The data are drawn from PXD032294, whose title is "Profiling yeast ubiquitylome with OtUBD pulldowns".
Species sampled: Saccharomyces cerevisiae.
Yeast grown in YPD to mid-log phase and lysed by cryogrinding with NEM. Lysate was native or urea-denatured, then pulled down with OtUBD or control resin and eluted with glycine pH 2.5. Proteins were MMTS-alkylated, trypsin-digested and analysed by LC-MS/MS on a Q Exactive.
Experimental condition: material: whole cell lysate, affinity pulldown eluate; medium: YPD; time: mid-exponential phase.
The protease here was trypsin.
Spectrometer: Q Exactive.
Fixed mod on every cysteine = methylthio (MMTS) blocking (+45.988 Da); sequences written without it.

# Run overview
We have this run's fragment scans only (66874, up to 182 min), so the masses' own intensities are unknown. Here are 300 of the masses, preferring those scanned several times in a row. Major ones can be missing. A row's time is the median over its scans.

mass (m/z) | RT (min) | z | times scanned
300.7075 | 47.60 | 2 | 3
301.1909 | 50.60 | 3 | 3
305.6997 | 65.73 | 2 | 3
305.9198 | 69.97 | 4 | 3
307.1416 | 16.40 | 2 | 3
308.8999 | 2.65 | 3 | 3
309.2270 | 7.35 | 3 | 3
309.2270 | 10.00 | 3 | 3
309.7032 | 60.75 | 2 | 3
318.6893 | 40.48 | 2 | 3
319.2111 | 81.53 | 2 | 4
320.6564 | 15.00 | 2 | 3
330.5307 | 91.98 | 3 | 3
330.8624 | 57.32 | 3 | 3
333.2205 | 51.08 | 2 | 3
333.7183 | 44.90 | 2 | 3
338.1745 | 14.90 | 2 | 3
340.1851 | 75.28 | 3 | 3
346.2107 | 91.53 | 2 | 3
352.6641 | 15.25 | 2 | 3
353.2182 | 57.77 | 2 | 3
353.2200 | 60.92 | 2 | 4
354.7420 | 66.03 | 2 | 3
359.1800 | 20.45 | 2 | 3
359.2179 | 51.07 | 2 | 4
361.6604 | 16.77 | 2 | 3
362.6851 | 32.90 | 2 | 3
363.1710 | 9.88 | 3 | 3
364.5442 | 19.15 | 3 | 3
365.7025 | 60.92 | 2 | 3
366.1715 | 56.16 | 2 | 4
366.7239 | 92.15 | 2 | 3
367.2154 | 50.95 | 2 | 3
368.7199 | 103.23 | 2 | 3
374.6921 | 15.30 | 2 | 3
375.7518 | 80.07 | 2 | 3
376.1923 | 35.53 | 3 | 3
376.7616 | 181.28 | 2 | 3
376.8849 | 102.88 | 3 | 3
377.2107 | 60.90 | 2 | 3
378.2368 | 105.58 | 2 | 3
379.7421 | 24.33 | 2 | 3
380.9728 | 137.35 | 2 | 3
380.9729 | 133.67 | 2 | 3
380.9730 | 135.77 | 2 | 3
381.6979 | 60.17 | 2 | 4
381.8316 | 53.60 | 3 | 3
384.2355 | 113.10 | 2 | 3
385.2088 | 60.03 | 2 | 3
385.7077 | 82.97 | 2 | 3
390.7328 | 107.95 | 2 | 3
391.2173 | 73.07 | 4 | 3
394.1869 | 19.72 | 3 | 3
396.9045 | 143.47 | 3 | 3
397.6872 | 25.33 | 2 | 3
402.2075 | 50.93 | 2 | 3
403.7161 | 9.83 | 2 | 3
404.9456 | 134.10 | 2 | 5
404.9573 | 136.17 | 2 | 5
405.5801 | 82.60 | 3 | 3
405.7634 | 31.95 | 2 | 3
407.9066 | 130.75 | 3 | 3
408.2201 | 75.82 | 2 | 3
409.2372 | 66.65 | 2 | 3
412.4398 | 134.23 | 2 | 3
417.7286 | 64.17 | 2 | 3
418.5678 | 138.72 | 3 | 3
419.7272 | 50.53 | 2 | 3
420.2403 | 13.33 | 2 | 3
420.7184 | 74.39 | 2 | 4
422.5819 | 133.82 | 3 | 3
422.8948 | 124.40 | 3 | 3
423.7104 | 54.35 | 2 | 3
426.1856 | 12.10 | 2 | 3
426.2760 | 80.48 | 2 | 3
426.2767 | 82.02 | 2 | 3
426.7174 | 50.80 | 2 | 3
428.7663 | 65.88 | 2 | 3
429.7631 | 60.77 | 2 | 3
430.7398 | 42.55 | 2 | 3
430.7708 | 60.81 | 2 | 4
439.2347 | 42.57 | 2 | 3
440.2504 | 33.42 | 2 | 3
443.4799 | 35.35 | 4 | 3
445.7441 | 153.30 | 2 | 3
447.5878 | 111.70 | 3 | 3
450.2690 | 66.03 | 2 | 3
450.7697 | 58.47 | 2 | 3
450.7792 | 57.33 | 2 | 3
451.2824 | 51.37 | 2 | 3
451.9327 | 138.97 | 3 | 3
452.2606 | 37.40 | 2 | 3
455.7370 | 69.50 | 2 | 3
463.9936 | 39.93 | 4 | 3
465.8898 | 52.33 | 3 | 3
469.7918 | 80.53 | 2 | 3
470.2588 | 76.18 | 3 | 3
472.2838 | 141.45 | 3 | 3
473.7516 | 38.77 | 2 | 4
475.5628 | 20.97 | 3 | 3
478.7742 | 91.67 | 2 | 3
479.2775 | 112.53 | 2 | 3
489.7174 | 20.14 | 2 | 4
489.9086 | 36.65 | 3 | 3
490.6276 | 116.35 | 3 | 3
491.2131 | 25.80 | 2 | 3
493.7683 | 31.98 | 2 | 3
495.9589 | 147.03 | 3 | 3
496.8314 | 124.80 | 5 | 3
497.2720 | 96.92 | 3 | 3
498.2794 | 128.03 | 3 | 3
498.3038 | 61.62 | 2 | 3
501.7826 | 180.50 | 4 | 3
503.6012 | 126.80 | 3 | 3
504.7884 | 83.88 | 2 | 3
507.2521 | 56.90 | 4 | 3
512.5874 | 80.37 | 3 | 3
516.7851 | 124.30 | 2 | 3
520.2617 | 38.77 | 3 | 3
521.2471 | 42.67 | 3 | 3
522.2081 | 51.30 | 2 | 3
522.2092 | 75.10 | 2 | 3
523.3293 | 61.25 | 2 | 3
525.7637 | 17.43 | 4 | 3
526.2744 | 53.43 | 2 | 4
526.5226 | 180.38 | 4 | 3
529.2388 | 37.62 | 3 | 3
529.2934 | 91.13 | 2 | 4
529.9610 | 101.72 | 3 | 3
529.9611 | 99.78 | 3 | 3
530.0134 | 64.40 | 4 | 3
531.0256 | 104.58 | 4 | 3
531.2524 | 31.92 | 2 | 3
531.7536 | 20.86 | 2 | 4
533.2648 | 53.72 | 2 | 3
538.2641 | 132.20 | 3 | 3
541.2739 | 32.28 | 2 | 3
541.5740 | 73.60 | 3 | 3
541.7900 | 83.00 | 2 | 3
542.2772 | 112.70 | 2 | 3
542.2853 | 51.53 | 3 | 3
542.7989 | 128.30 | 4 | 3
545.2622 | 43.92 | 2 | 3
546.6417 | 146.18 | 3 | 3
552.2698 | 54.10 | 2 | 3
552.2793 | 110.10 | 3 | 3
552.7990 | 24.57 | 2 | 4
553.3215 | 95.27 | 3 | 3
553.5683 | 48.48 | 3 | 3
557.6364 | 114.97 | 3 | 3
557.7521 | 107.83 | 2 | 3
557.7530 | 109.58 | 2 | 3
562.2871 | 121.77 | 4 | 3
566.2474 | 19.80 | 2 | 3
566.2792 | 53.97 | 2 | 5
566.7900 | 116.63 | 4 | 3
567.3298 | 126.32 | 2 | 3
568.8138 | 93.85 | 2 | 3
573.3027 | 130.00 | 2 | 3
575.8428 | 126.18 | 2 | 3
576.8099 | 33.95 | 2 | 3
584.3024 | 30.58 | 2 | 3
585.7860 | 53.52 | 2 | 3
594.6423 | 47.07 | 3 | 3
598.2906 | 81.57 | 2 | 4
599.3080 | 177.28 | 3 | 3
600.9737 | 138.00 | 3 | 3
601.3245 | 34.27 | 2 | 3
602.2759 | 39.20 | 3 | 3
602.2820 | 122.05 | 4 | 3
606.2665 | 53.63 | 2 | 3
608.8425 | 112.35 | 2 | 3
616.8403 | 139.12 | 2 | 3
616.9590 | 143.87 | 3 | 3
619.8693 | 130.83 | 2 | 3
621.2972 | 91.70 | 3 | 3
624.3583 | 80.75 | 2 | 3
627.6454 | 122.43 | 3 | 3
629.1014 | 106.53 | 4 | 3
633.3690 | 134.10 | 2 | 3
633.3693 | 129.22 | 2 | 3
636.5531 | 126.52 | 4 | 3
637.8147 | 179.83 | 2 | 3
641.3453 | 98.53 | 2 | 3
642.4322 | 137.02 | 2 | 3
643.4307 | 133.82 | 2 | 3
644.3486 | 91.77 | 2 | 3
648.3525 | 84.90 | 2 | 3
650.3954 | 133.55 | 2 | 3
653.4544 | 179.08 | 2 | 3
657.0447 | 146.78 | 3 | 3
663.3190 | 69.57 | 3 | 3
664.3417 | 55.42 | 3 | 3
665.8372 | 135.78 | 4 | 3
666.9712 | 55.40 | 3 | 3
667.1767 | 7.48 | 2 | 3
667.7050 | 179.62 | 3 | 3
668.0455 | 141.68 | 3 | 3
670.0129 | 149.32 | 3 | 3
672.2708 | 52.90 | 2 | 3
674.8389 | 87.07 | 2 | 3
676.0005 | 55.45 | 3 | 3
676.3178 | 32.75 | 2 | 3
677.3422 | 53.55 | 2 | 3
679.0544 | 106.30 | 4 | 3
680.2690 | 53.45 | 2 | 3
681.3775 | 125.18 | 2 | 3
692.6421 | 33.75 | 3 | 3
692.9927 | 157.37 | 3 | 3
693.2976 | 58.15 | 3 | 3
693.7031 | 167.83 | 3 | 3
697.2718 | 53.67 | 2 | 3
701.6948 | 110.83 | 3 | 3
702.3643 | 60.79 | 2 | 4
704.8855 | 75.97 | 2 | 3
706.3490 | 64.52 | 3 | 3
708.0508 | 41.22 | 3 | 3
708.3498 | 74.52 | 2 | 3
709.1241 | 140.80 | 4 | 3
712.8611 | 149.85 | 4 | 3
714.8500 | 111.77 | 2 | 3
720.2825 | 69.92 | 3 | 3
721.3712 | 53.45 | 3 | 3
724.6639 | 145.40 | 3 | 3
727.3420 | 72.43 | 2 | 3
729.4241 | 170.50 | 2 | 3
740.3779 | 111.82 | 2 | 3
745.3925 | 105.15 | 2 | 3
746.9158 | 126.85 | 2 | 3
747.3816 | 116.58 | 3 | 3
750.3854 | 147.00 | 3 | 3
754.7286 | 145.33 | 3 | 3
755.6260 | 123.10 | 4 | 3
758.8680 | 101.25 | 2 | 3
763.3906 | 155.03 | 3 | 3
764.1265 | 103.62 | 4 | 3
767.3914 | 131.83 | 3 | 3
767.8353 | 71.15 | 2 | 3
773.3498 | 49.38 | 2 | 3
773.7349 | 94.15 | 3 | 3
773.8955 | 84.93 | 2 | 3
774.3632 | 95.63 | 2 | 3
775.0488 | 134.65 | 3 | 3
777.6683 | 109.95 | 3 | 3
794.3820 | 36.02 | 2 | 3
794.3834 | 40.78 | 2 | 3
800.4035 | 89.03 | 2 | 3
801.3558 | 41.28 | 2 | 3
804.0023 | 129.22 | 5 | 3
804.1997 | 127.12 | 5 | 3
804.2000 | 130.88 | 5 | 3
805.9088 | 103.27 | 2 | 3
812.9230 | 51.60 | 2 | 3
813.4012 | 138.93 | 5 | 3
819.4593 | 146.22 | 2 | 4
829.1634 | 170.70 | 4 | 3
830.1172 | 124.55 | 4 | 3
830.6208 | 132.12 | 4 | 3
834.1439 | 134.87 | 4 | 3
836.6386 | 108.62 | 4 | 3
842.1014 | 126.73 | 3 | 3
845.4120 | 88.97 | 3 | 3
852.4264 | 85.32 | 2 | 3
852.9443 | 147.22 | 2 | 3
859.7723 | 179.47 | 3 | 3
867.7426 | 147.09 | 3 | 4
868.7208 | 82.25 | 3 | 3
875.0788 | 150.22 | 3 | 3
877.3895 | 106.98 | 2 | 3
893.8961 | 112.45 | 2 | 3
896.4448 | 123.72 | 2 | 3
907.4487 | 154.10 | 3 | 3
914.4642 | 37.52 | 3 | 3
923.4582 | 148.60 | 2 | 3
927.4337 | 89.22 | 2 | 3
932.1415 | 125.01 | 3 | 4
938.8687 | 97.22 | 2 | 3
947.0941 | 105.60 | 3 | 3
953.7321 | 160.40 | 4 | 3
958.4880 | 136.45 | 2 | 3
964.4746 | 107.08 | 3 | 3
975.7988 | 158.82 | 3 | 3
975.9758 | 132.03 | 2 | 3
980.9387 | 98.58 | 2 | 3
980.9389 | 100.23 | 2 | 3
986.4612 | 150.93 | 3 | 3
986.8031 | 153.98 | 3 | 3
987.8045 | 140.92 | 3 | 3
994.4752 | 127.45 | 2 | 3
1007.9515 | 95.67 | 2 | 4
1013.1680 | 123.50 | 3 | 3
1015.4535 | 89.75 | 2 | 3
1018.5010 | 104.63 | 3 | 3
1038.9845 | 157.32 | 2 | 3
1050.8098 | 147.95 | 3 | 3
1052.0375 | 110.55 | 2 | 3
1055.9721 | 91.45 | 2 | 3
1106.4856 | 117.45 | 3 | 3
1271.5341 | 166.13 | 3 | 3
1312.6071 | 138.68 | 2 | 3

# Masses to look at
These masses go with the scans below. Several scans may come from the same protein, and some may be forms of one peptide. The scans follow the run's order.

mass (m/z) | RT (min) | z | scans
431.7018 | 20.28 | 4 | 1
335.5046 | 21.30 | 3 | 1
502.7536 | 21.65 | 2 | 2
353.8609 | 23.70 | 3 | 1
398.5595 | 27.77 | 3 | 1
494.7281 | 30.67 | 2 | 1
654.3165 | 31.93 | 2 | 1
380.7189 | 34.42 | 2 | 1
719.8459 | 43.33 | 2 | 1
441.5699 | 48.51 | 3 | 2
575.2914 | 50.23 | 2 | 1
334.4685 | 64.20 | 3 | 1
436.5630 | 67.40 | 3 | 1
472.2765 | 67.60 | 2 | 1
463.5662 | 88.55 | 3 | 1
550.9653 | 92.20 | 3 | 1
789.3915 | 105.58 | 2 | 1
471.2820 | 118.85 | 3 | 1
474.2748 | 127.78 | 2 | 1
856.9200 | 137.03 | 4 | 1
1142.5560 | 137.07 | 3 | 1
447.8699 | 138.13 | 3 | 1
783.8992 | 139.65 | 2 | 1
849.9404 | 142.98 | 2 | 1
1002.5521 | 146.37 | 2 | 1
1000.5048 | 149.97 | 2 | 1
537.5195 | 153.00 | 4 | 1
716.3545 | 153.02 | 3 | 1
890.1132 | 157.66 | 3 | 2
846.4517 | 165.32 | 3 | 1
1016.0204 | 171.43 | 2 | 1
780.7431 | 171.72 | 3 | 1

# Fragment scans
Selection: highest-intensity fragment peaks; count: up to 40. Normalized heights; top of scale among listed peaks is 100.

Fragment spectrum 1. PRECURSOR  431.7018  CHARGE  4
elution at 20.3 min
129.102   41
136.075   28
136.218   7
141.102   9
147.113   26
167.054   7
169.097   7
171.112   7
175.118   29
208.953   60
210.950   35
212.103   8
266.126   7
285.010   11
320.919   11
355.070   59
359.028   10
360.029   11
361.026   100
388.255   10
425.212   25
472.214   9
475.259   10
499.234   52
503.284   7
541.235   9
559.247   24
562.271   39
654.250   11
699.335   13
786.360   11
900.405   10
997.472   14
Sequences that fit:
1. NKNDSPAPNSHHSYR 99%
Peak labels:
m/z 499.234: y8^2
m/z 562.271: y4
m/z 175.118: y1
m/z 136.075: immonium Y
m/z 425.212: y3
m/z 559.247: b5
m/z 997.472: y8
m/z 699.335: y5
m/z 786.360: y6
m/z 900.405: y7
m/z 472.214: b4
m/z 541.235: b5-H2O

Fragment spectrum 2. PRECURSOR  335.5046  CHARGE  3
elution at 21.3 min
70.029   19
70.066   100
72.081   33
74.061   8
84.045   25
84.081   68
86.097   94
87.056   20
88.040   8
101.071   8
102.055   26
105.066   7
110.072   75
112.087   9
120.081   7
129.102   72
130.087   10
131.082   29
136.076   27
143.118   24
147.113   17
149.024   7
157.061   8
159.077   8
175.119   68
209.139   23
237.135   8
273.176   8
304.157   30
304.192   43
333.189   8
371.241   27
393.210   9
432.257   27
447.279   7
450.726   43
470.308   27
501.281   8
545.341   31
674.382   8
Sequences that fit:
1. SNEELKER 99%
Peak labels:
m/z 86.097: immonium L/I
m/z 84.081: immonium K-NH3
m/z 175.119: y1
m/z 450.726: y7-NH3^2
m/z 545.341: y4
m/z 432.257: y3
m/z 102.055: immonium E
m/z 84.045: immonium E-H2O
m/z 87.056: immonium N
m/z 112.087: immonium R-NH3
m/z 393.210: y6-H2O^2
m/z 273.176: y4^2
m/z 674.382: y5

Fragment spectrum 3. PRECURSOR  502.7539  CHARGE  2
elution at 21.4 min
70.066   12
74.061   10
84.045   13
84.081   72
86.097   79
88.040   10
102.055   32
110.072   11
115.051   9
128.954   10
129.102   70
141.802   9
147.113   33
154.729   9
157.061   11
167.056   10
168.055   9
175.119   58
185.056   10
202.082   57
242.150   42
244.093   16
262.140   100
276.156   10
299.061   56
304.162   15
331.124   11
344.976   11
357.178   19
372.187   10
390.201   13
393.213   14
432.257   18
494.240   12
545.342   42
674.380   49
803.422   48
The same neutral mass as scan 2, at another charge and at about the same time. The peaks in common include scan 2's y1, y3, y4 and y5.
Sequences that fit:
1. SNEELKER 99%
Peak labels:
m/z 86.097: immonium L/I
m/z 84.081: immonium K-NH3
m/z 175.119: y1
m/z 202.082: b2
m/z 674.380: y5
m/z 803.422: y6
m/z 545.342: y4
m/z 102.055: immonium E
m/z 432.257: y3
m/z 244.093: int NE
m/z 304.162: y2
m/z 393.213: y6-H2O^2
m/z 84.045: immonium E-H2O
m/z 494.240: precursor-NH3^2
m/z 331.124: b3
m/z 185.056: b2-NH3

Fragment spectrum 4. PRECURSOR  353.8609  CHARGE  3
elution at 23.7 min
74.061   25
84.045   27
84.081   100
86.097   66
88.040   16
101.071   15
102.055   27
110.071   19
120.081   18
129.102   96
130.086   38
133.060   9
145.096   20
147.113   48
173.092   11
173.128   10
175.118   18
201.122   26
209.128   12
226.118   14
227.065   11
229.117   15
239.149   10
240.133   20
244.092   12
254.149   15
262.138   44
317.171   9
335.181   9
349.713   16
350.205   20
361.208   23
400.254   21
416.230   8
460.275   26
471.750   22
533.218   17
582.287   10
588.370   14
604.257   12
Sequences that fit:
1. VEDQKVVDK 99%
Peak labels:
m/z 84.081: immonium K-NH3
m/z 129.102: y1-H2O
m/z 147.113: y1
m/z 262.138: y2
m/z 130.086: y1-NH3
m/z 84.045: immonium E-H2O
m/z 102.055: immonium E
m/z 460.275: y4
m/z 201.122: a2
m/z 74.061: y1^2
m/z 361.208: y3
m/z 471.750: y8-H2O^2
m/z 350.205: y6-NH3^2
m/z 88.040: immonium D
m/z 349.713: y6-H2O^2
m/z 229.117: b2
m/z 101.071: immonium Q
m/z 588.370: y5
m/z 582.287: b5-H2O
m/z 416.230: y7^2

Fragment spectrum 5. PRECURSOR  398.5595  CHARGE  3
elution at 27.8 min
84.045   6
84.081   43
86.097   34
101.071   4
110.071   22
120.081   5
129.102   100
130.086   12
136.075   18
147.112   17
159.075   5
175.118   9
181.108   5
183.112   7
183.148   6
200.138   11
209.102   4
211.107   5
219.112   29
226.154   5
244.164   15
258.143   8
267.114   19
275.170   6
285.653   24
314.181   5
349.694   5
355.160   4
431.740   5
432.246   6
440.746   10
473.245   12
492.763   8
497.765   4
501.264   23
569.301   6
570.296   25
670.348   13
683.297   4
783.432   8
Sequences that fit:
1. AKNPLTHSTPK 99%
Peak labels:
m/z 129.102: y1-H2O
m/z 84.081: immonium K-NH3
m/z 86.097: immonium L/I
m/z 110.071: immonium H
m/z 147.112: y1
m/z 244.164: y2
m/z 670.348: y6
m/z 130.086: y1-NH3
m/z 200.138: b2
m/z 440.746: y8^2
m/z 783.432: y7
m/z 183.112: b2-NH3
m/z 569.301: y5
m/z 432.246: y4
m/z 431.740: y8-H2O^2
m/z 226.154: y2-H2O
m/z 314.181: b3
m/z 497.765: y9^2

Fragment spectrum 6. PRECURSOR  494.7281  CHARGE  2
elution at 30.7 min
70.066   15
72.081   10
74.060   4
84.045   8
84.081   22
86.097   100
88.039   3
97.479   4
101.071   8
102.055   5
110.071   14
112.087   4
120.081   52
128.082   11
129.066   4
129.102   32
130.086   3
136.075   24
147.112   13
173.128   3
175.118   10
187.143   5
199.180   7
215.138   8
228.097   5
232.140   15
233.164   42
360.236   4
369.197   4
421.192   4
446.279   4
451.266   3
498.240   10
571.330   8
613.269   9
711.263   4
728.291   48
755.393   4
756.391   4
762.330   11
Sequences that fit:
1. FIDDEHGR 99%
Peak labels:
m/z 86.097: immonium L/I
m/z 120.081: immonium F
m/z 728.291: y6
m/z 233.164: a2
m/z 232.140: y2
m/z 110.071: immonium H
m/z 498.240: y4
m/z 175.118: y1
m/z 613.269: y5
m/z 84.045: immonium E-H2O
m/z 102.055: immonium E
m/z 369.197: y3
m/z 711.263: y6-NH3
m/z 112.087: immonium R-NH3
m/z 421.192: y7^2
m/z 88.039: immonium D

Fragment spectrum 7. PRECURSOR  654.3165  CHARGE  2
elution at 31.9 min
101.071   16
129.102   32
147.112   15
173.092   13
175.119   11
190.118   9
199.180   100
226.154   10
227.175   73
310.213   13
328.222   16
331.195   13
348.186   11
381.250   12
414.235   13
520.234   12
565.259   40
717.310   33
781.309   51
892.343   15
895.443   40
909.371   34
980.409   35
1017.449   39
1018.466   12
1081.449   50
Sequences that fit:
1. ILTAQGGM(ox)GDNSK 99%
Peak labels:
m/z 199.180: a2
m/z 227.175: b2
m/z 781.309: y8
m/z 1081.449: y11
m/z 980.409: y10
m/z 909.371: y9
m/z 717.310: y8-CH4SO
m/z 129.102: y1-H2O
m/z 328.222: b3
m/z 101.071: immonium Q
m/z 892.343: y9-NH3
m/z 147.112: y1
m/z 414.235: int LTAQ
m/z 310.213: b3-H2O
m/z 173.092: int TA
m/z 381.250: b4-H2O
m/z 520.234: y5
m/z 348.186: y3

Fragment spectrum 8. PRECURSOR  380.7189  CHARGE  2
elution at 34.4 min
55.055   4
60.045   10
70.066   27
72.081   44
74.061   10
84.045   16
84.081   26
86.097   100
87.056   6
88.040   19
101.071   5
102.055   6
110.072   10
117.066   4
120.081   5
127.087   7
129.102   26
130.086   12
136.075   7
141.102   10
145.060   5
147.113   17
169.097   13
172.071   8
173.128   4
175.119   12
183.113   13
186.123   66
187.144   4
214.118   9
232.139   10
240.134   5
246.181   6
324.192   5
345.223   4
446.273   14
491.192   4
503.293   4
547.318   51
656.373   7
Sequences that fit:
1. NVTTIGR 98%
Peak labels:
m/z 86.097: immonium L/I
m/z 186.123: a2
m/z 547.318: y5
m/z 72.081: immonium V
m/z 446.273: y4
m/z 175.119: y1
m/z 74.061: immonium T
m/z 232.139: y2
m/z 214.118: b2
m/z 87.056: a1
m/z 345.223: y3

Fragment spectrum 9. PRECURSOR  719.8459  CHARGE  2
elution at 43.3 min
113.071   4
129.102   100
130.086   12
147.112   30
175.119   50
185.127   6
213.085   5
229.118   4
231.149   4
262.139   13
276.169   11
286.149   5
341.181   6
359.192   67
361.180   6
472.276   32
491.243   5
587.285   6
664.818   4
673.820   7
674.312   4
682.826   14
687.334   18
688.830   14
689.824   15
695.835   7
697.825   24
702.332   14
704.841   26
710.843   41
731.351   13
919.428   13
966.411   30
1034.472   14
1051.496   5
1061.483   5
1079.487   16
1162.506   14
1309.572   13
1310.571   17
Sequences that fit: no confident match

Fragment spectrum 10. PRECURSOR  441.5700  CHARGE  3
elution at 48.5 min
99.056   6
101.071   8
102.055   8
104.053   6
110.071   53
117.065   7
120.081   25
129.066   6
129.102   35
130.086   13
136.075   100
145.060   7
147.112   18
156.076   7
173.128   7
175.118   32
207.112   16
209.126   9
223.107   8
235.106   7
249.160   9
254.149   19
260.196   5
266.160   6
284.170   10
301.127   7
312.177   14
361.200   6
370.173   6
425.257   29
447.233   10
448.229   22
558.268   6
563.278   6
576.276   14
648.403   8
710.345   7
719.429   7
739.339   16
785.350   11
Sequences that fit:
1. YLHEQNIIHR 90%
Peak labels:
m/z 136.075: immonium Y
m/z 110.071: immonium H
m/z 175.118: y1
m/z 425.257: y3
m/z 312.177: y2
m/z 785.350: b6
m/z 249.160: a2
m/z 101.071: immonium Q
m/z 102.055: immonium E

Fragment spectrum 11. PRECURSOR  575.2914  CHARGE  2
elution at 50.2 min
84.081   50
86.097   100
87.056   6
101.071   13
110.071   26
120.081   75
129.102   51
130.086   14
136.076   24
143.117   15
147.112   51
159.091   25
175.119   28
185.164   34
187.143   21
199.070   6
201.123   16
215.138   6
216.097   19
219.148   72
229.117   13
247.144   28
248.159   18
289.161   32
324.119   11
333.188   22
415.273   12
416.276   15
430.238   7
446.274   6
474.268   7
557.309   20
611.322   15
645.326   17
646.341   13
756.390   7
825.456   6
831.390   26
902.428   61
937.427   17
Sequences that fit:
1. FVAGEAVADNR picked at isotope +1 99%
Peak labels:
m/z 120.081: immonium F
m/z 219.148: a2
m/z 902.428: y9
m/z 289.161: y2
m/z 175.119: y1
m/z 247.144: b2
m/z 831.390: y8
m/z 645.326: y6
m/z 87.056: immonium N

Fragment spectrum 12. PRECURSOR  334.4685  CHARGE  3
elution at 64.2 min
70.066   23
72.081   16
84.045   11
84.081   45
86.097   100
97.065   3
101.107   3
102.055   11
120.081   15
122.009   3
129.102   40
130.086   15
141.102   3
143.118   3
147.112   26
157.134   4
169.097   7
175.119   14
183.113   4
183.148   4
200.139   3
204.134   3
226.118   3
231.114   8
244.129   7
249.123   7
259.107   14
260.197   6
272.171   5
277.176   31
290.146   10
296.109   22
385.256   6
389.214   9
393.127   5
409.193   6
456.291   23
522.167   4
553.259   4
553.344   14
Sequences that fit:
1. KDCEAICK 99%
Peak labels:
m/z 86.097: immonium L/I
m/z 84.081: immonium K-NH3
m/z 129.102: y1-H2O
m/z 147.112: y1
m/z 296.109: y2
m/z 130.086: y1-NH3
m/z 84.045: immonium E-H2O
m/z 102.055: immonium E
m/z 244.129: b2
m/z 409.193: y3
m/z 393.127: b3
m/z 522.167: b4
m/z 101.107: a1
m/z 226.118: b2-H2O

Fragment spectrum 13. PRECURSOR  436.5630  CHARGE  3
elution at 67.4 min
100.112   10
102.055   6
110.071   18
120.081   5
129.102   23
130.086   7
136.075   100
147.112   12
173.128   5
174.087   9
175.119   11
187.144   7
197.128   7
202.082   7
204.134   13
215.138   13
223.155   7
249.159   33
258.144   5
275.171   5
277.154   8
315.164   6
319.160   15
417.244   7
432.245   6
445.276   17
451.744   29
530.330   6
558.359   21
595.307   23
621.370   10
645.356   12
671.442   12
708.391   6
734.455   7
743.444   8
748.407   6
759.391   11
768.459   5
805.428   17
Sequences that fit:
1. ELYPGNFRPSK 90%
Peak labels:
m/z 136.075: immonium Y
m/z 451.744: y8^2
m/z 129.102: y1-H2O
m/z 805.428: y7
m/z 215.138: a2
m/z 147.112: y1
m/z 130.086: y1-NH3
m/z 102.055: a1
m/z 748.407: y6
m/z 120.081: immonium F

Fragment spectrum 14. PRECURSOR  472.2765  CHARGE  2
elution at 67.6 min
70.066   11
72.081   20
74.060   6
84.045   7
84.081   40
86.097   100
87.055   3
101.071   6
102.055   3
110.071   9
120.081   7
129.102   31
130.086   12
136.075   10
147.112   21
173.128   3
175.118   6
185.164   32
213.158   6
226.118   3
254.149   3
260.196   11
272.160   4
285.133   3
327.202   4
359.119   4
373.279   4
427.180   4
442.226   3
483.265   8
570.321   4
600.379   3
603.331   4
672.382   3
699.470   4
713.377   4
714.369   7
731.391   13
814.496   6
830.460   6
Sequences that fit:
1. IVQDDILK 99%
Peak labels:
m/z 86.097: immonium L/I
m/z 84.081: immonium K-NH3
m/z 185.164: a2
m/z 129.102: y1-H2O
m/z 147.112: y1
m/z 72.081: immonium V
m/z 731.391: y6
m/z 130.086: y1-NH3
m/z 260.196: y2
m/z 84.045: immonium Q-NH3
m/z 714.369: y6-NH3
m/z 830.460: y7
m/z 213.158: b2
m/z 101.071: immonium Q
m/z 359.119: int QDD
m/z 373.279: y3
m/z 713.377: y6-H2O
m/z 603.331: y5

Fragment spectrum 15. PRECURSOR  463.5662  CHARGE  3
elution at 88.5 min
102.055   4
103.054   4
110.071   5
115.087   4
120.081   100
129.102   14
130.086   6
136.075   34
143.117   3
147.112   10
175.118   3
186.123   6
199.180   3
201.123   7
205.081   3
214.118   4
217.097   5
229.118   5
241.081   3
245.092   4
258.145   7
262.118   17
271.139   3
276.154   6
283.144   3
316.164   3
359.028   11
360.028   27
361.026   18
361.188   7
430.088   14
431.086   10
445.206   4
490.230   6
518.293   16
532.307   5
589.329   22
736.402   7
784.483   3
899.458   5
Sequences that fit:
1. FNVEYFAK(gg)EK 90%
Peak labels:
m/z 120.081: immonium F
m/z 136.075: immonium Y
m/z 589.329: y4
m/z 262.118: b2
m/z 518.293: y3
m/z 129.102: y1-H2O
m/z 147.112: y1
m/z 736.402: y5
m/z 201.123: int VE-CO
m/z 258.145: y2-H2O
m/z 361.188: b3
m/z 130.086: y1-NH3
m/z 276.154: y2
m/z 490.230: b4
m/z 186.123: int NV-CO
m/z 229.118: int VE
m/z 899.458: y6
m/z 245.092: b2-NH3
m/z 214.118: int NV
m/z 102.055: immonium E

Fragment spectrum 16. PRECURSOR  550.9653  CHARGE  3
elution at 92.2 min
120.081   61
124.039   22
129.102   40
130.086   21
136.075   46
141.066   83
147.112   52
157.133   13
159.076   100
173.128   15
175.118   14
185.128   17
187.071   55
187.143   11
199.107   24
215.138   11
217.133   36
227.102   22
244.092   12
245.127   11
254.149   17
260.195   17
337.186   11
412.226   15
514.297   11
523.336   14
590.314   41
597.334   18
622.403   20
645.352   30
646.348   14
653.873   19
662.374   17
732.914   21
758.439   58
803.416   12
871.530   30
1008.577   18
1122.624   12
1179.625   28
Sequences that fit:
1. GEGTIANHLLEQQIK 99%
Peak labels:
m/z 159.076: a2
m/z 758.439: y6
m/z 187.071: b2
m/z 147.112: y1
m/z 129.102: y1-H2O
m/z 645.352: y5
m/z 871.530: y7
m/z 130.086: y1-NH3
m/z 732.914: y13^2
m/z 653.873: y11^2
m/z 1008.577: y8
m/z 597.334: y10^2
m/z 260.195: y2
m/z 185.128: int IA
m/z 157.133: int IA-CO
m/z 1122.624: y9
m/z 244.092: b3
m/z 187.143: int TI-CO
m/z 215.138: int TI

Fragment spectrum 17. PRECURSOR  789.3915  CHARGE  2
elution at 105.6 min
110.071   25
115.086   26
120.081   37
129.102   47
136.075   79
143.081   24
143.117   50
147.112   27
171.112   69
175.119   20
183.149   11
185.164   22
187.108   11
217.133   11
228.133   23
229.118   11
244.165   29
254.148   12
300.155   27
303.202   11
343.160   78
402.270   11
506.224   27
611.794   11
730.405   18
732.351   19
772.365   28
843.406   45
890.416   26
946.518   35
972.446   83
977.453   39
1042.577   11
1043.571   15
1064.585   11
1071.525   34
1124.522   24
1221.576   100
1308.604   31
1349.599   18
Sequences that fit:
1. VAVSPFSSALEGEER 99%
Peak labels:
m/z 1221.576: y11
m/z 171.112: b2
m/z 143.117: a2
m/z 977.453: y9
m/z 120.081: immonium F
m/z 1308.604: y12
m/z 300.155: int LEG
m/z 890.416: y8
m/z 1124.522: y10
m/z 175.119: y1
m/z 732.351: y6

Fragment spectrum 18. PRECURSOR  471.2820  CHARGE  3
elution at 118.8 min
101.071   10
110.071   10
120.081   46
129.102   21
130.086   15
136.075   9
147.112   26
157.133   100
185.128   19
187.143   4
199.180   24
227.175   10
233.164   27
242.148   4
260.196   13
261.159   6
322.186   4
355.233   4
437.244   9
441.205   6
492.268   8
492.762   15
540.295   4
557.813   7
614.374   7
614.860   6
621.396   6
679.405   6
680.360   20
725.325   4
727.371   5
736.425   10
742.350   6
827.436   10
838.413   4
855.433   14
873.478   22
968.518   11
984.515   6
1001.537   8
Sequences that fit:
1. AILLQHDTFLLK 99%
Peak labels:
m/z 157.133: a2
m/z 120.081: immonium F
m/z 233.164: int FL-CO
m/z 147.112: y1
m/z 199.180: int IL-CO
m/z 873.478: y7
m/z 129.102: y1-H2O
m/z 185.128: b2
m/z 130.086: y1-NH3
m/z 492.762: y8-NH3^2
m/z 260.196: y2
m/z 736.425: y6
m/z 101.071: immonium Q
m/z 110.071: immonium H
m/z 227.175: int IL
m/z 437.244: y7^2
m/z 492.268: y8-H2O^2
m/z 1001.537: y8
m/z 557.813: y9^2
m/z 621.396: y5
m/z 261.159: int FL
m/z 984.515: y8-NH3
m/z 242.148: int LQ
m/z 187.143: y3^2
m/z 355.233: int LLQ

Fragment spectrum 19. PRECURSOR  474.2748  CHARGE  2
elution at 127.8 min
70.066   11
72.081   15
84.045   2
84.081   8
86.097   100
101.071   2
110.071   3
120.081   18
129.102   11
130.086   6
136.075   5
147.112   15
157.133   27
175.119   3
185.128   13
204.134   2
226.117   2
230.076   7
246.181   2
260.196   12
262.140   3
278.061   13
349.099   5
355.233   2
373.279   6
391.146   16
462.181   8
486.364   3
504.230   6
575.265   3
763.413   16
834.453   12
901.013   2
Sequences that fit:
1. LACQLILK 99%
Peak labels:
m/z 86.097: immonium L/I
m/z 157.133: a2
m/z 763.413: y6
m/z 391.146: int CQL
m/z 147.112: y1
m/z 278.061: int CQ
m/z 185.128: b2
m/z 260.196: y2
m/z 834.453: y7
m/z 129.102: y1-H2O
m/z 462.181: b4
m/z 84.081: immonium K-NH3
m/z 504.230: int CQLI
m/z 373.279: y3
m/z 130.086: y1-NH3
m/z 349.099: int ACQ
m/z 575.265: b5
m/z 486.364: y4
m/z 101.071: immonium Q
m/z 84.045: immonium Q-NH3
m/z 355.233: int QLI

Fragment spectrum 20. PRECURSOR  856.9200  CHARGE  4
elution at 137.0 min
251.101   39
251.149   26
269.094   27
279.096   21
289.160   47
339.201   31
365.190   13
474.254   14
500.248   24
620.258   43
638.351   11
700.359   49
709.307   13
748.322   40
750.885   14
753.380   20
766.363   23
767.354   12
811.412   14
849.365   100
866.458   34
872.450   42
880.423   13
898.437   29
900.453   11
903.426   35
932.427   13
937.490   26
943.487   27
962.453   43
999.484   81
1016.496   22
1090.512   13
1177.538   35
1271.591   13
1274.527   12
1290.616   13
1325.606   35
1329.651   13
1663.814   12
Sequences that fit:
1. LHNPVSYSPSNEPIQPSSSLLSQLTQDTDNR 90%
Peak labels:
m/z 849.365: y7
m/z 289.160: y2
m/z 962.453: y8
m/z 620.258: y5
m/z 748.322: y6
m/z 251.101: int SY
m/z 1325.606: b12
m/z 1177.538: y10
m/z 339.201: int PIQ
m/z 898.437: b8
m/z 251.149: b2
m/z 811.412: b7
m/z 365.190: b3
m/z 1090.512: y9
m/z 880.423: b8-H2O
m/z 1290.616: y11
m/z 1663.814: b15

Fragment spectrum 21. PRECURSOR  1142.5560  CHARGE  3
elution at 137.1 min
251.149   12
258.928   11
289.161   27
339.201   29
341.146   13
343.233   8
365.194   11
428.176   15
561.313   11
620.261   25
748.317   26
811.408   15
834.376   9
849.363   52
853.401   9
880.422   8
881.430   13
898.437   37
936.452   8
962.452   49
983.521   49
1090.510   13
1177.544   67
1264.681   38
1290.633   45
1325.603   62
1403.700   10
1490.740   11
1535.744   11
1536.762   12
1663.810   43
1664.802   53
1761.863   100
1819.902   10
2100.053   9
Sequences that fit:
1. LHNPVSYSPSNEPIQPSSSLLSQLTQDTDNR picked at isotope +1 90%
Peak labels:
m/z 1761.863: y16
m/z 1177.544: y10
m/z 1325.603: b12
m/z 1664.802: y15
m/z 849.363: y7
m/z 962.452: y8
m/z 1290.633: y11
m/z 1663.810: b15
m/z 898.437: b8
m/z 339.201: int PIQ
m/z 289.161: y2
m/z 748.317: y6
m/z 620.261: y5
m/z 811.408: b7
m/z 428.176: int PSNE
m/z 1090.510: y9
m/z 341.146: int NEP
m/z 881.430: y16^2
m/z 251.149: b2
m/z 365.194: b3
m/z 1535.744: b14
m/z 561.313: b5
m/z 1490.740: y13
m/z 1403.700: y12
m/z 2100.053: y19
m/z 936.452: y17-H2O^2
m/z 880.422: b8-H2O

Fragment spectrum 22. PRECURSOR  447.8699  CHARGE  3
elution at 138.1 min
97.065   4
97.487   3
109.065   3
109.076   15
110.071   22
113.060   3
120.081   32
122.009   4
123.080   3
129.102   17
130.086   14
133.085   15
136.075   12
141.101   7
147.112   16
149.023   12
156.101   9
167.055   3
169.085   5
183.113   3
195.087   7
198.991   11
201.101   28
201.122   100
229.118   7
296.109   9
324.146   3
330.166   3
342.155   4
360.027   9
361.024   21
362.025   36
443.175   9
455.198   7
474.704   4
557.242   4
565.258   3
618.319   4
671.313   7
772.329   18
Sequences that fit:
1. DIFGHSLEFCK 99%
Peak labels:
m/z 201.122: a2
m/z 120.081: immonium F
m/z 110.071: immonium H
m/z 772.329: y6
m/z 129.102: y1-H2O
m/z 147.112: y1
m/z 130.086: y1-NH3
m/z 443.175: y3
m/z 296.109: y2
m/z 455.198: y7^2
m/z 195.087: int GH
m/z 229.118: b2
m/z 557.242: y9^2
m/z 342.155: int FGH
m/z 474.704: y8-H2O^2
m/z 330.166: int SLE

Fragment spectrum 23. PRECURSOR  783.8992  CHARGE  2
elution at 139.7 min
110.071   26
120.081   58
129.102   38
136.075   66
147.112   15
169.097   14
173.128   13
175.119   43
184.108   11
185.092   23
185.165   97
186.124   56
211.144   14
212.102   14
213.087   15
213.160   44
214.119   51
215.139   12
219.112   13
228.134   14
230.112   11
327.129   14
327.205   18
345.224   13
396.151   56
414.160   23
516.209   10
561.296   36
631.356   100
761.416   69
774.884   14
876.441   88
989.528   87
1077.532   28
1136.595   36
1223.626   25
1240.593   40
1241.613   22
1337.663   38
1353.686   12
Sequences that fit:
1. QTNSFLDSLSEAVR 90%
Peak labels:
m/z 876.441: y8
m/z 989.528: y9
m/z 761.416: y7
m/z 120.081: immonium F
m/z 175.119: y1
m/z 1337.663: y12
m/z 561.296: y5
m/z 1136.595: y10
m/z 1223.626: y11
m/z 414.160: b4-NH3
m/z 213.087: b2-NH3
m/z 774.884: precursor-H2O^2
m/z 327.129: b3-NH3
m/z 212.102: b2-H2O
m/z 345.224: y3
m/z 230.112: b2

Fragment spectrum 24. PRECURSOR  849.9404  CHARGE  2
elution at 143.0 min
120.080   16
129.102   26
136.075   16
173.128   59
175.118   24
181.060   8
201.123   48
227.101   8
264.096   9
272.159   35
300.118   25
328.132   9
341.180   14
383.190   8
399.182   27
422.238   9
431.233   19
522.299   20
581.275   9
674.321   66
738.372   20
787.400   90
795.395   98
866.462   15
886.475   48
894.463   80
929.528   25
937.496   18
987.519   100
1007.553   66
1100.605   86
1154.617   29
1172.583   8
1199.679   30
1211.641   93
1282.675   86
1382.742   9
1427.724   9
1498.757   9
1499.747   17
Sequences that fit:
1. ESTVAGFLVGSEALYR 99%
Peak labels:
m/z 795.395: y7
m/z 1211.641: y11
m/z 787.400: b8-H2O
m/z 1282.675: y12
m/z 894.463: y8
m/z 1007.553: y9
m/z 173.128: int TV-CO
m/z 201.123: int TV
m/z 886.475: b9-H2O
m/z 272.159: int TVA
m/z 1154.617: y10
m/z 399.182: b4-H2O
m/z 300.118: b3-H2O
m/z 175.118: y1
m/z 522.299: y4
m/z 738.372: y6
m/z 120.080: immonium F
m/z 136.075: immonium Y

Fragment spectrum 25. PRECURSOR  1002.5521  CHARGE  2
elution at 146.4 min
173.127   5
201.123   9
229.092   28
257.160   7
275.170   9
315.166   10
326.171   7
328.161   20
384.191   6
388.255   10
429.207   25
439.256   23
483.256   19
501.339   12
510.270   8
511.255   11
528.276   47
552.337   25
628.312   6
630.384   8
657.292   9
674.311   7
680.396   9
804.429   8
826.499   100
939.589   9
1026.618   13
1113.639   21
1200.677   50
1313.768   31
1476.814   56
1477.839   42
Sequences that fit:
1. SLNNVYLSSSIPVELIQK 99%
Peak labels:
m/z 826.499: y7
m/z 1476.814: y13
m/z 1200.677: y11
m/z 528.276: b5
m/z 1313.768: y12
m/z 229.092: int NN
m/z 429.207: b4
m/z 552.337: int PVELI
m/z 439.256: int IPVE
m/z 1113.639: y10
m/z 328.161: int NNV
m/z 1026.618: y9
m/z 501.339: y4
m/z 511.255: b5-NH3
m/z 315.166: b3
m/z 388.255: y3
m/z 201.123: b2
m/z 680.396: int PVELIQ
m/z 275.170: y2
m/z 939.589: y8
m/z 630.384: y5
m/z 804.429: b7
m/z 510.270: b5-H2O
m/z 674.311: b6-NH3
m/z 257.160: y2-H2O
m/z 326.171: int PVE
m/z 173.127: a2

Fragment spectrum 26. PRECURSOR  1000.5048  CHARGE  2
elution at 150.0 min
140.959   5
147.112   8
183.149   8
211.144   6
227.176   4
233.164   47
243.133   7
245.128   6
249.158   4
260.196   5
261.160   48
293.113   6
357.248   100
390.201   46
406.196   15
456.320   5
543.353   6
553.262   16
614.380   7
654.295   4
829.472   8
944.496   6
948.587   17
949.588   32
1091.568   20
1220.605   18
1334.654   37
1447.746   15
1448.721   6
Sequences that fit:
1. FLEYLNEFDNTASVPLK 99%
Peak labels:
m/z 357.248: y3
m/z 261.160: b2
m/z 233.164: a2
m/z 390.201: b3
m/z 1334.654: y12
m/z 1091.568: y10
m/z 1220.605: y11
m/z 553.262: b4
m/z 406.196: int LEY
m/z 1447.746: y13
m/z 183.149: int PL-CO
m/z 147.112: y1
m/z 829.472: y8
m/z 243.133: int LE
m/z 614.380: y6
m/z 944.496: y9
m/z 211.144: int PL
m/z 293.113: int EY
m/z 543.353: y5
m/z 456.320: y4
m/z 260.196: y2

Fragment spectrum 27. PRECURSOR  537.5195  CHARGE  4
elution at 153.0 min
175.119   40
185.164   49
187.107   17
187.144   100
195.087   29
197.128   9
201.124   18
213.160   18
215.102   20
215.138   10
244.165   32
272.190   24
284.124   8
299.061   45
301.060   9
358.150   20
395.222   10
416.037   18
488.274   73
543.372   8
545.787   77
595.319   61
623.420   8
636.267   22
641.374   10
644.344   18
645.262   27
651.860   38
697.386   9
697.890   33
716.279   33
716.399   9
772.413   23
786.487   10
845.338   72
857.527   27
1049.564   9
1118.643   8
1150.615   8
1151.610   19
Sequences that fit:
1. GHYTEGAELVDSVMDVIRR 99%
Peak labels:
m/z 545.787: y9^2
m/z 488.274: y8^2
m/z 845.338: b8
m/z 595.319: y10^2
m/z 185.164: int LV-CO
m/z 175.119: y1
m/z 651.860: y11^2
m/z 195.087: b2
m/z 645.262: b6
m/z 272.190: y4^2
m/z 772.413: y6-NH3
m/z 358.150: b3
m/z 215.102: int VD
m/z 213.160: int LV
m/z 187.107: int SV
m/z 395.222: y6^2
m/z 641.374: y5-NH3
m/z 543.372: y4

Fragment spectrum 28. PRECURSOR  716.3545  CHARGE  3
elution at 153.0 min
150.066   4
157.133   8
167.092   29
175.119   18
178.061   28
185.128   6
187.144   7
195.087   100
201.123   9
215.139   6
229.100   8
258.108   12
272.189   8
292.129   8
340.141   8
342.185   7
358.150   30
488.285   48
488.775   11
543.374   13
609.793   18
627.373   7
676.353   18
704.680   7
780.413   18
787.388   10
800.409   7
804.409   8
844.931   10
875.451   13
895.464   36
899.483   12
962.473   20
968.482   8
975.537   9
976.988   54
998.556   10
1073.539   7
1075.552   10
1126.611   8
Same neutral mass as scan 27, at another charge and at about the same time. Shared peaks include scan 27's b2, b3, y1, y4 and y4^2.
Sequences that fit:
1. GHYTEGAELVDSVMDVIRR 90%
Peak labels:
m/z 195.087: b2
m/z 976.988: y17^2
m/z 895.464: y16^2
m/z 358.150: b3
m/z 167.092: a2
m/z 780.413: y14^2
m/z 175.119: y1
m/z 543.374: y4
m/z 258.108: int EGA
m/z 844.931: y15^2
m/z 975.537: y8
m/z 272.189: y4^2
m/z 340.141: b3-H2O
m/z 968.482: y17-NH3^2
m/z 1073.539: y9-NH3

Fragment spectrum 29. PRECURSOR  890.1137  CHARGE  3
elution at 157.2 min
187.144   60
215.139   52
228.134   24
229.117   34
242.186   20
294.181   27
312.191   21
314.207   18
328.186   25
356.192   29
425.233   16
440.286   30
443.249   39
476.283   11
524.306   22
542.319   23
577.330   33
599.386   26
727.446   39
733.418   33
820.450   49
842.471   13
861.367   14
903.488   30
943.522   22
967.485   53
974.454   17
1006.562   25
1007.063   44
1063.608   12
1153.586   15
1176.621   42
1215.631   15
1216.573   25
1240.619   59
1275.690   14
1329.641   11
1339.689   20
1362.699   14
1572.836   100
Sequences that fit:
1. LNQPSYGDLNNLVSSVM(ox)SGVTTSLR 90%
Peak labels:
m/z 1240.619: y12
m/z 967.485: y9
m/z 820.450: y8
m/z 1176.621: y12-CH4SO
m/z 577.330: y5
m/z 733.418: y7
m/z 903.488: y9-CH4SO
m/z 356.192: b3
m/z 228.134: b2
m/z 1339.689: y13
m/z 1153.586: y11
m/z 1275.690: y13-CH4SO
m/z 1329.641: b12
m/z 476.283: y4
Further peaks fit a co-eluting peptide: TIVEVLPTLKPIFSNATDQPILTR/3 at m/z 889.51, with b2 215.139, b3 314.207, b4 443.249, b5 542.319, y5 599.386, y6 727.446, y7 842.471, y8 943.522, y11 1215.631, y12 1362.699, y14 1572.836

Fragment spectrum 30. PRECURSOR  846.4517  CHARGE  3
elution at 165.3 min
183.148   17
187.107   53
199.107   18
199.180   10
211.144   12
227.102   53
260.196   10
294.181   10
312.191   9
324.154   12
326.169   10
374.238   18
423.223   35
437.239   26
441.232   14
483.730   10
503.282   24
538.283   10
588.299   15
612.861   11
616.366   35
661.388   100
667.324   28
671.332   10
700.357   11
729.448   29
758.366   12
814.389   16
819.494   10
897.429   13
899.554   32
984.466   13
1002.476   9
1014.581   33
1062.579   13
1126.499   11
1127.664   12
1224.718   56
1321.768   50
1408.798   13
Sequences that fit:
1. DVPEPITEFTSPPLDGLLLENIK 99%
Peak labels:
m/z 661.388: y12^2
m/z 1224.718: y11
m/z 187.107: a2
m/z 227.102: int PE
m/z 1321.768: y12
m/z 616.366: y5
m/z 423.223: int VPEP
m/z 1014.581: y9
m/z 899.554: y8
m/z 729.448: y6
m/z 667.324: int PEPITE
m/z 437.239: int PEPI
m/z 503.282: y4
m/z 199.107: int PE-CO
m/z 374.238: y3
m/z 183.148: int PI-CO
m/z 588.299: int PITEF
m/z 441.232: int EPIT
m/z 1408.798: y13
m/z 1127.664: y10
m/z 211.144: int PI
m/z 324.154: int PEP
m/z 612.861: y11^2
m/z 294.181: int PIT-H2O
m/z 260.196: y2
m/z 326.169: int VPE
m/z 538.283: int PEPIT
m/z 312.191: int PIT

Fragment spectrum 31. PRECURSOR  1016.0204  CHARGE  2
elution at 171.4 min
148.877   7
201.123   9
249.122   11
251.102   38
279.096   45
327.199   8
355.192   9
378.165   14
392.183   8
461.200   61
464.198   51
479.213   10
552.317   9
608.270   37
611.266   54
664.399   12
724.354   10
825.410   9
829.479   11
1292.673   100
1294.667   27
Sequences that fit:
1. DYVTFLPTGVLTIFPCAK 90%
Peak labels:
m/z 1292.673: y12
m/z 461.200: b4-H2O
m/z 611.266: y5
m/z 464.198: y4
m/z 279.096: b2
m/z 251.102: a2
m/z 608.270: b5-H2O
m/z 378.165: b3
m/z 249.122: int TF
m/z 479.213: b4
m/z 724.354: y6
m/z 201.123: y2-NH3

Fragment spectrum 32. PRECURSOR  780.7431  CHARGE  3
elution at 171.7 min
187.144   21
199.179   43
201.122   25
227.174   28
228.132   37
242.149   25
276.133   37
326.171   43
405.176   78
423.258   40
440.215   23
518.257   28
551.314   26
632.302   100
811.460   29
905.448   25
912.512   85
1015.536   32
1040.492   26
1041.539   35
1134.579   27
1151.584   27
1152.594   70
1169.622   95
Sequences that fit:
1. FQEINPLDTIQETFIQYLK 99%
Peak labels:
m/z 632.302: b5
m/z 1169.622: y9
m/z 912.512: y7
m/z 405.176: b3
m/z 1152.594: y9-NH3
m/z 326.171: int PLD
m/z 423.258: y3
m/z 276.133: b2
m/z 228.132: int IN
m/z 811.460: y6
m/z 518.257: b4
m/z 1040.492: b9-H2O
m/z 551.314: y4
m/z 242.149: int IQ
m/z 440.215: int NPLD

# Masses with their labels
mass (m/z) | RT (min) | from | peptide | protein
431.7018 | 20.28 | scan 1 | NKNDSPAPNSHHSYR | AKL1
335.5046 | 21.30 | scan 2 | SNEELKER | TAT2
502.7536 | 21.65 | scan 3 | SNEELKER | TAT2
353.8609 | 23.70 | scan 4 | VEDQKVVDK | RPL6B (or a close relative)
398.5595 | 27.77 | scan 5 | AKNPLTHSTPK | RPL8B
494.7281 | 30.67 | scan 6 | FIDDEHGR | SET5
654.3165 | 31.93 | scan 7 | ILTAQGGM(ox)GDNSK | HST2
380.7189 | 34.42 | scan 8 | NVTTIGR | DUN1
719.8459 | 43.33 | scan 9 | not assigned | -
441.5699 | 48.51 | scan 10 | YLHEQNIIHR | DUN1
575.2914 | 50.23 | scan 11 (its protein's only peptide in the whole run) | FVAGEAVADNR picked at isotope +1 | SCC4 (rests on one peptide)
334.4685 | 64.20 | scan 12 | KDCEAICK | LYS20 (or a close relative)
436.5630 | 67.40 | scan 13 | ELYPGNFRPSK | HST2
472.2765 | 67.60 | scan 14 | IVQDDILK | TAH11
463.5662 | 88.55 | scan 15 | FNVEYFAK(gg)EK | RPL6B (or a close relative)
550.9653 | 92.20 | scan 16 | GEGTIANHLLEQQIK | TAH11
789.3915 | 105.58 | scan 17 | VAVSPFSSALEGEER | GPB2
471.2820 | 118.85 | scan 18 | AILLQHDTFLLK | TAH11
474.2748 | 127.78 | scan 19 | LACQLILK | TY2B-GR1 (or a close relative)
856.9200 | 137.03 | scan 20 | LHNPVSYSPSNEPIQPSSSLLSQLTQDTDNR | YEL043W
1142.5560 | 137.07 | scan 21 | LHNPVSYSPSNEPIQPSSSLLSQLTQDTDNR picked at isotope +1 | YEL043W
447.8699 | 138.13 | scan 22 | DIFGHSLEFCK | PUF3
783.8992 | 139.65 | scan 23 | QTNSFLDSLSEAVR | STH1
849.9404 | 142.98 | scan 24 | ESTVAGFLVGSEALYR | BGL2
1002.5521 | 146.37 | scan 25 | SLNNVYLSSSIPVELIQK | TPT1
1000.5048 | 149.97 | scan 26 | FLEYLNEFDNTASVPLK | AKL1
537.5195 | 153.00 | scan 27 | GHYTEGAELVDSVMDVIRR | TUB2
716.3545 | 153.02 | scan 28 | GHYTEGAELVDSVMDVIRR | TUB2
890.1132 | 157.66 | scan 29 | LNQPSYGDLNNLVSSVM(ox)SGVTTSLR | TUB2
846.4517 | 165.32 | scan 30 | DVPEPITEFTSPPLDGLLLENIK | DED1
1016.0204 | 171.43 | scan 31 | DYVTFLPTGVLTIFPCAK | TAH11
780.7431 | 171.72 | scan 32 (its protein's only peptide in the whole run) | FQEINPLDTIQETFIQYLK | SOV1 (rests on one peptide)

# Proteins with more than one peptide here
- Scans 1 and 26: 2 peptides of Serine/threonine-protein kinase AKL1 (AKL1, P38080). These scans cover residues 54-70 and 981-995 of its 1108 residues.
- Scans 4 and 15: 2 peptides of Large ribosomal subunit protein eL6B (RPL6B, P05739). These scans cover residues 101-110 and 135-143 of its 176 residues. Each could also come from a close relative.
- Scans 7 and 13: 2 peptides of NAD-dependent protein deacetylase HST2 (HST2, P53686). These scans cover residues 85-95 and 290-302 of its 357 residues.
- Scans 8 and 10: 2 peptides of DNA damage response protein kinase DUN1 (DUN1, P39009). These scans cover residues 54-60 and 318-327 of its 513 residues.
- Scans 14, 16, 18 and 31: 4 peptides of Cell division cycle protein CDT1 (TAH11, P47112). These scans cover residues 35-46, 186-203, 274-288 and 355-362 of its 604 residues.
- Scans 27, 28 and 29: 2 peptides of Tubulin beta chain (TUB2, P02557). These scans cover residues 104-122 and 217-241 of its 457 residues.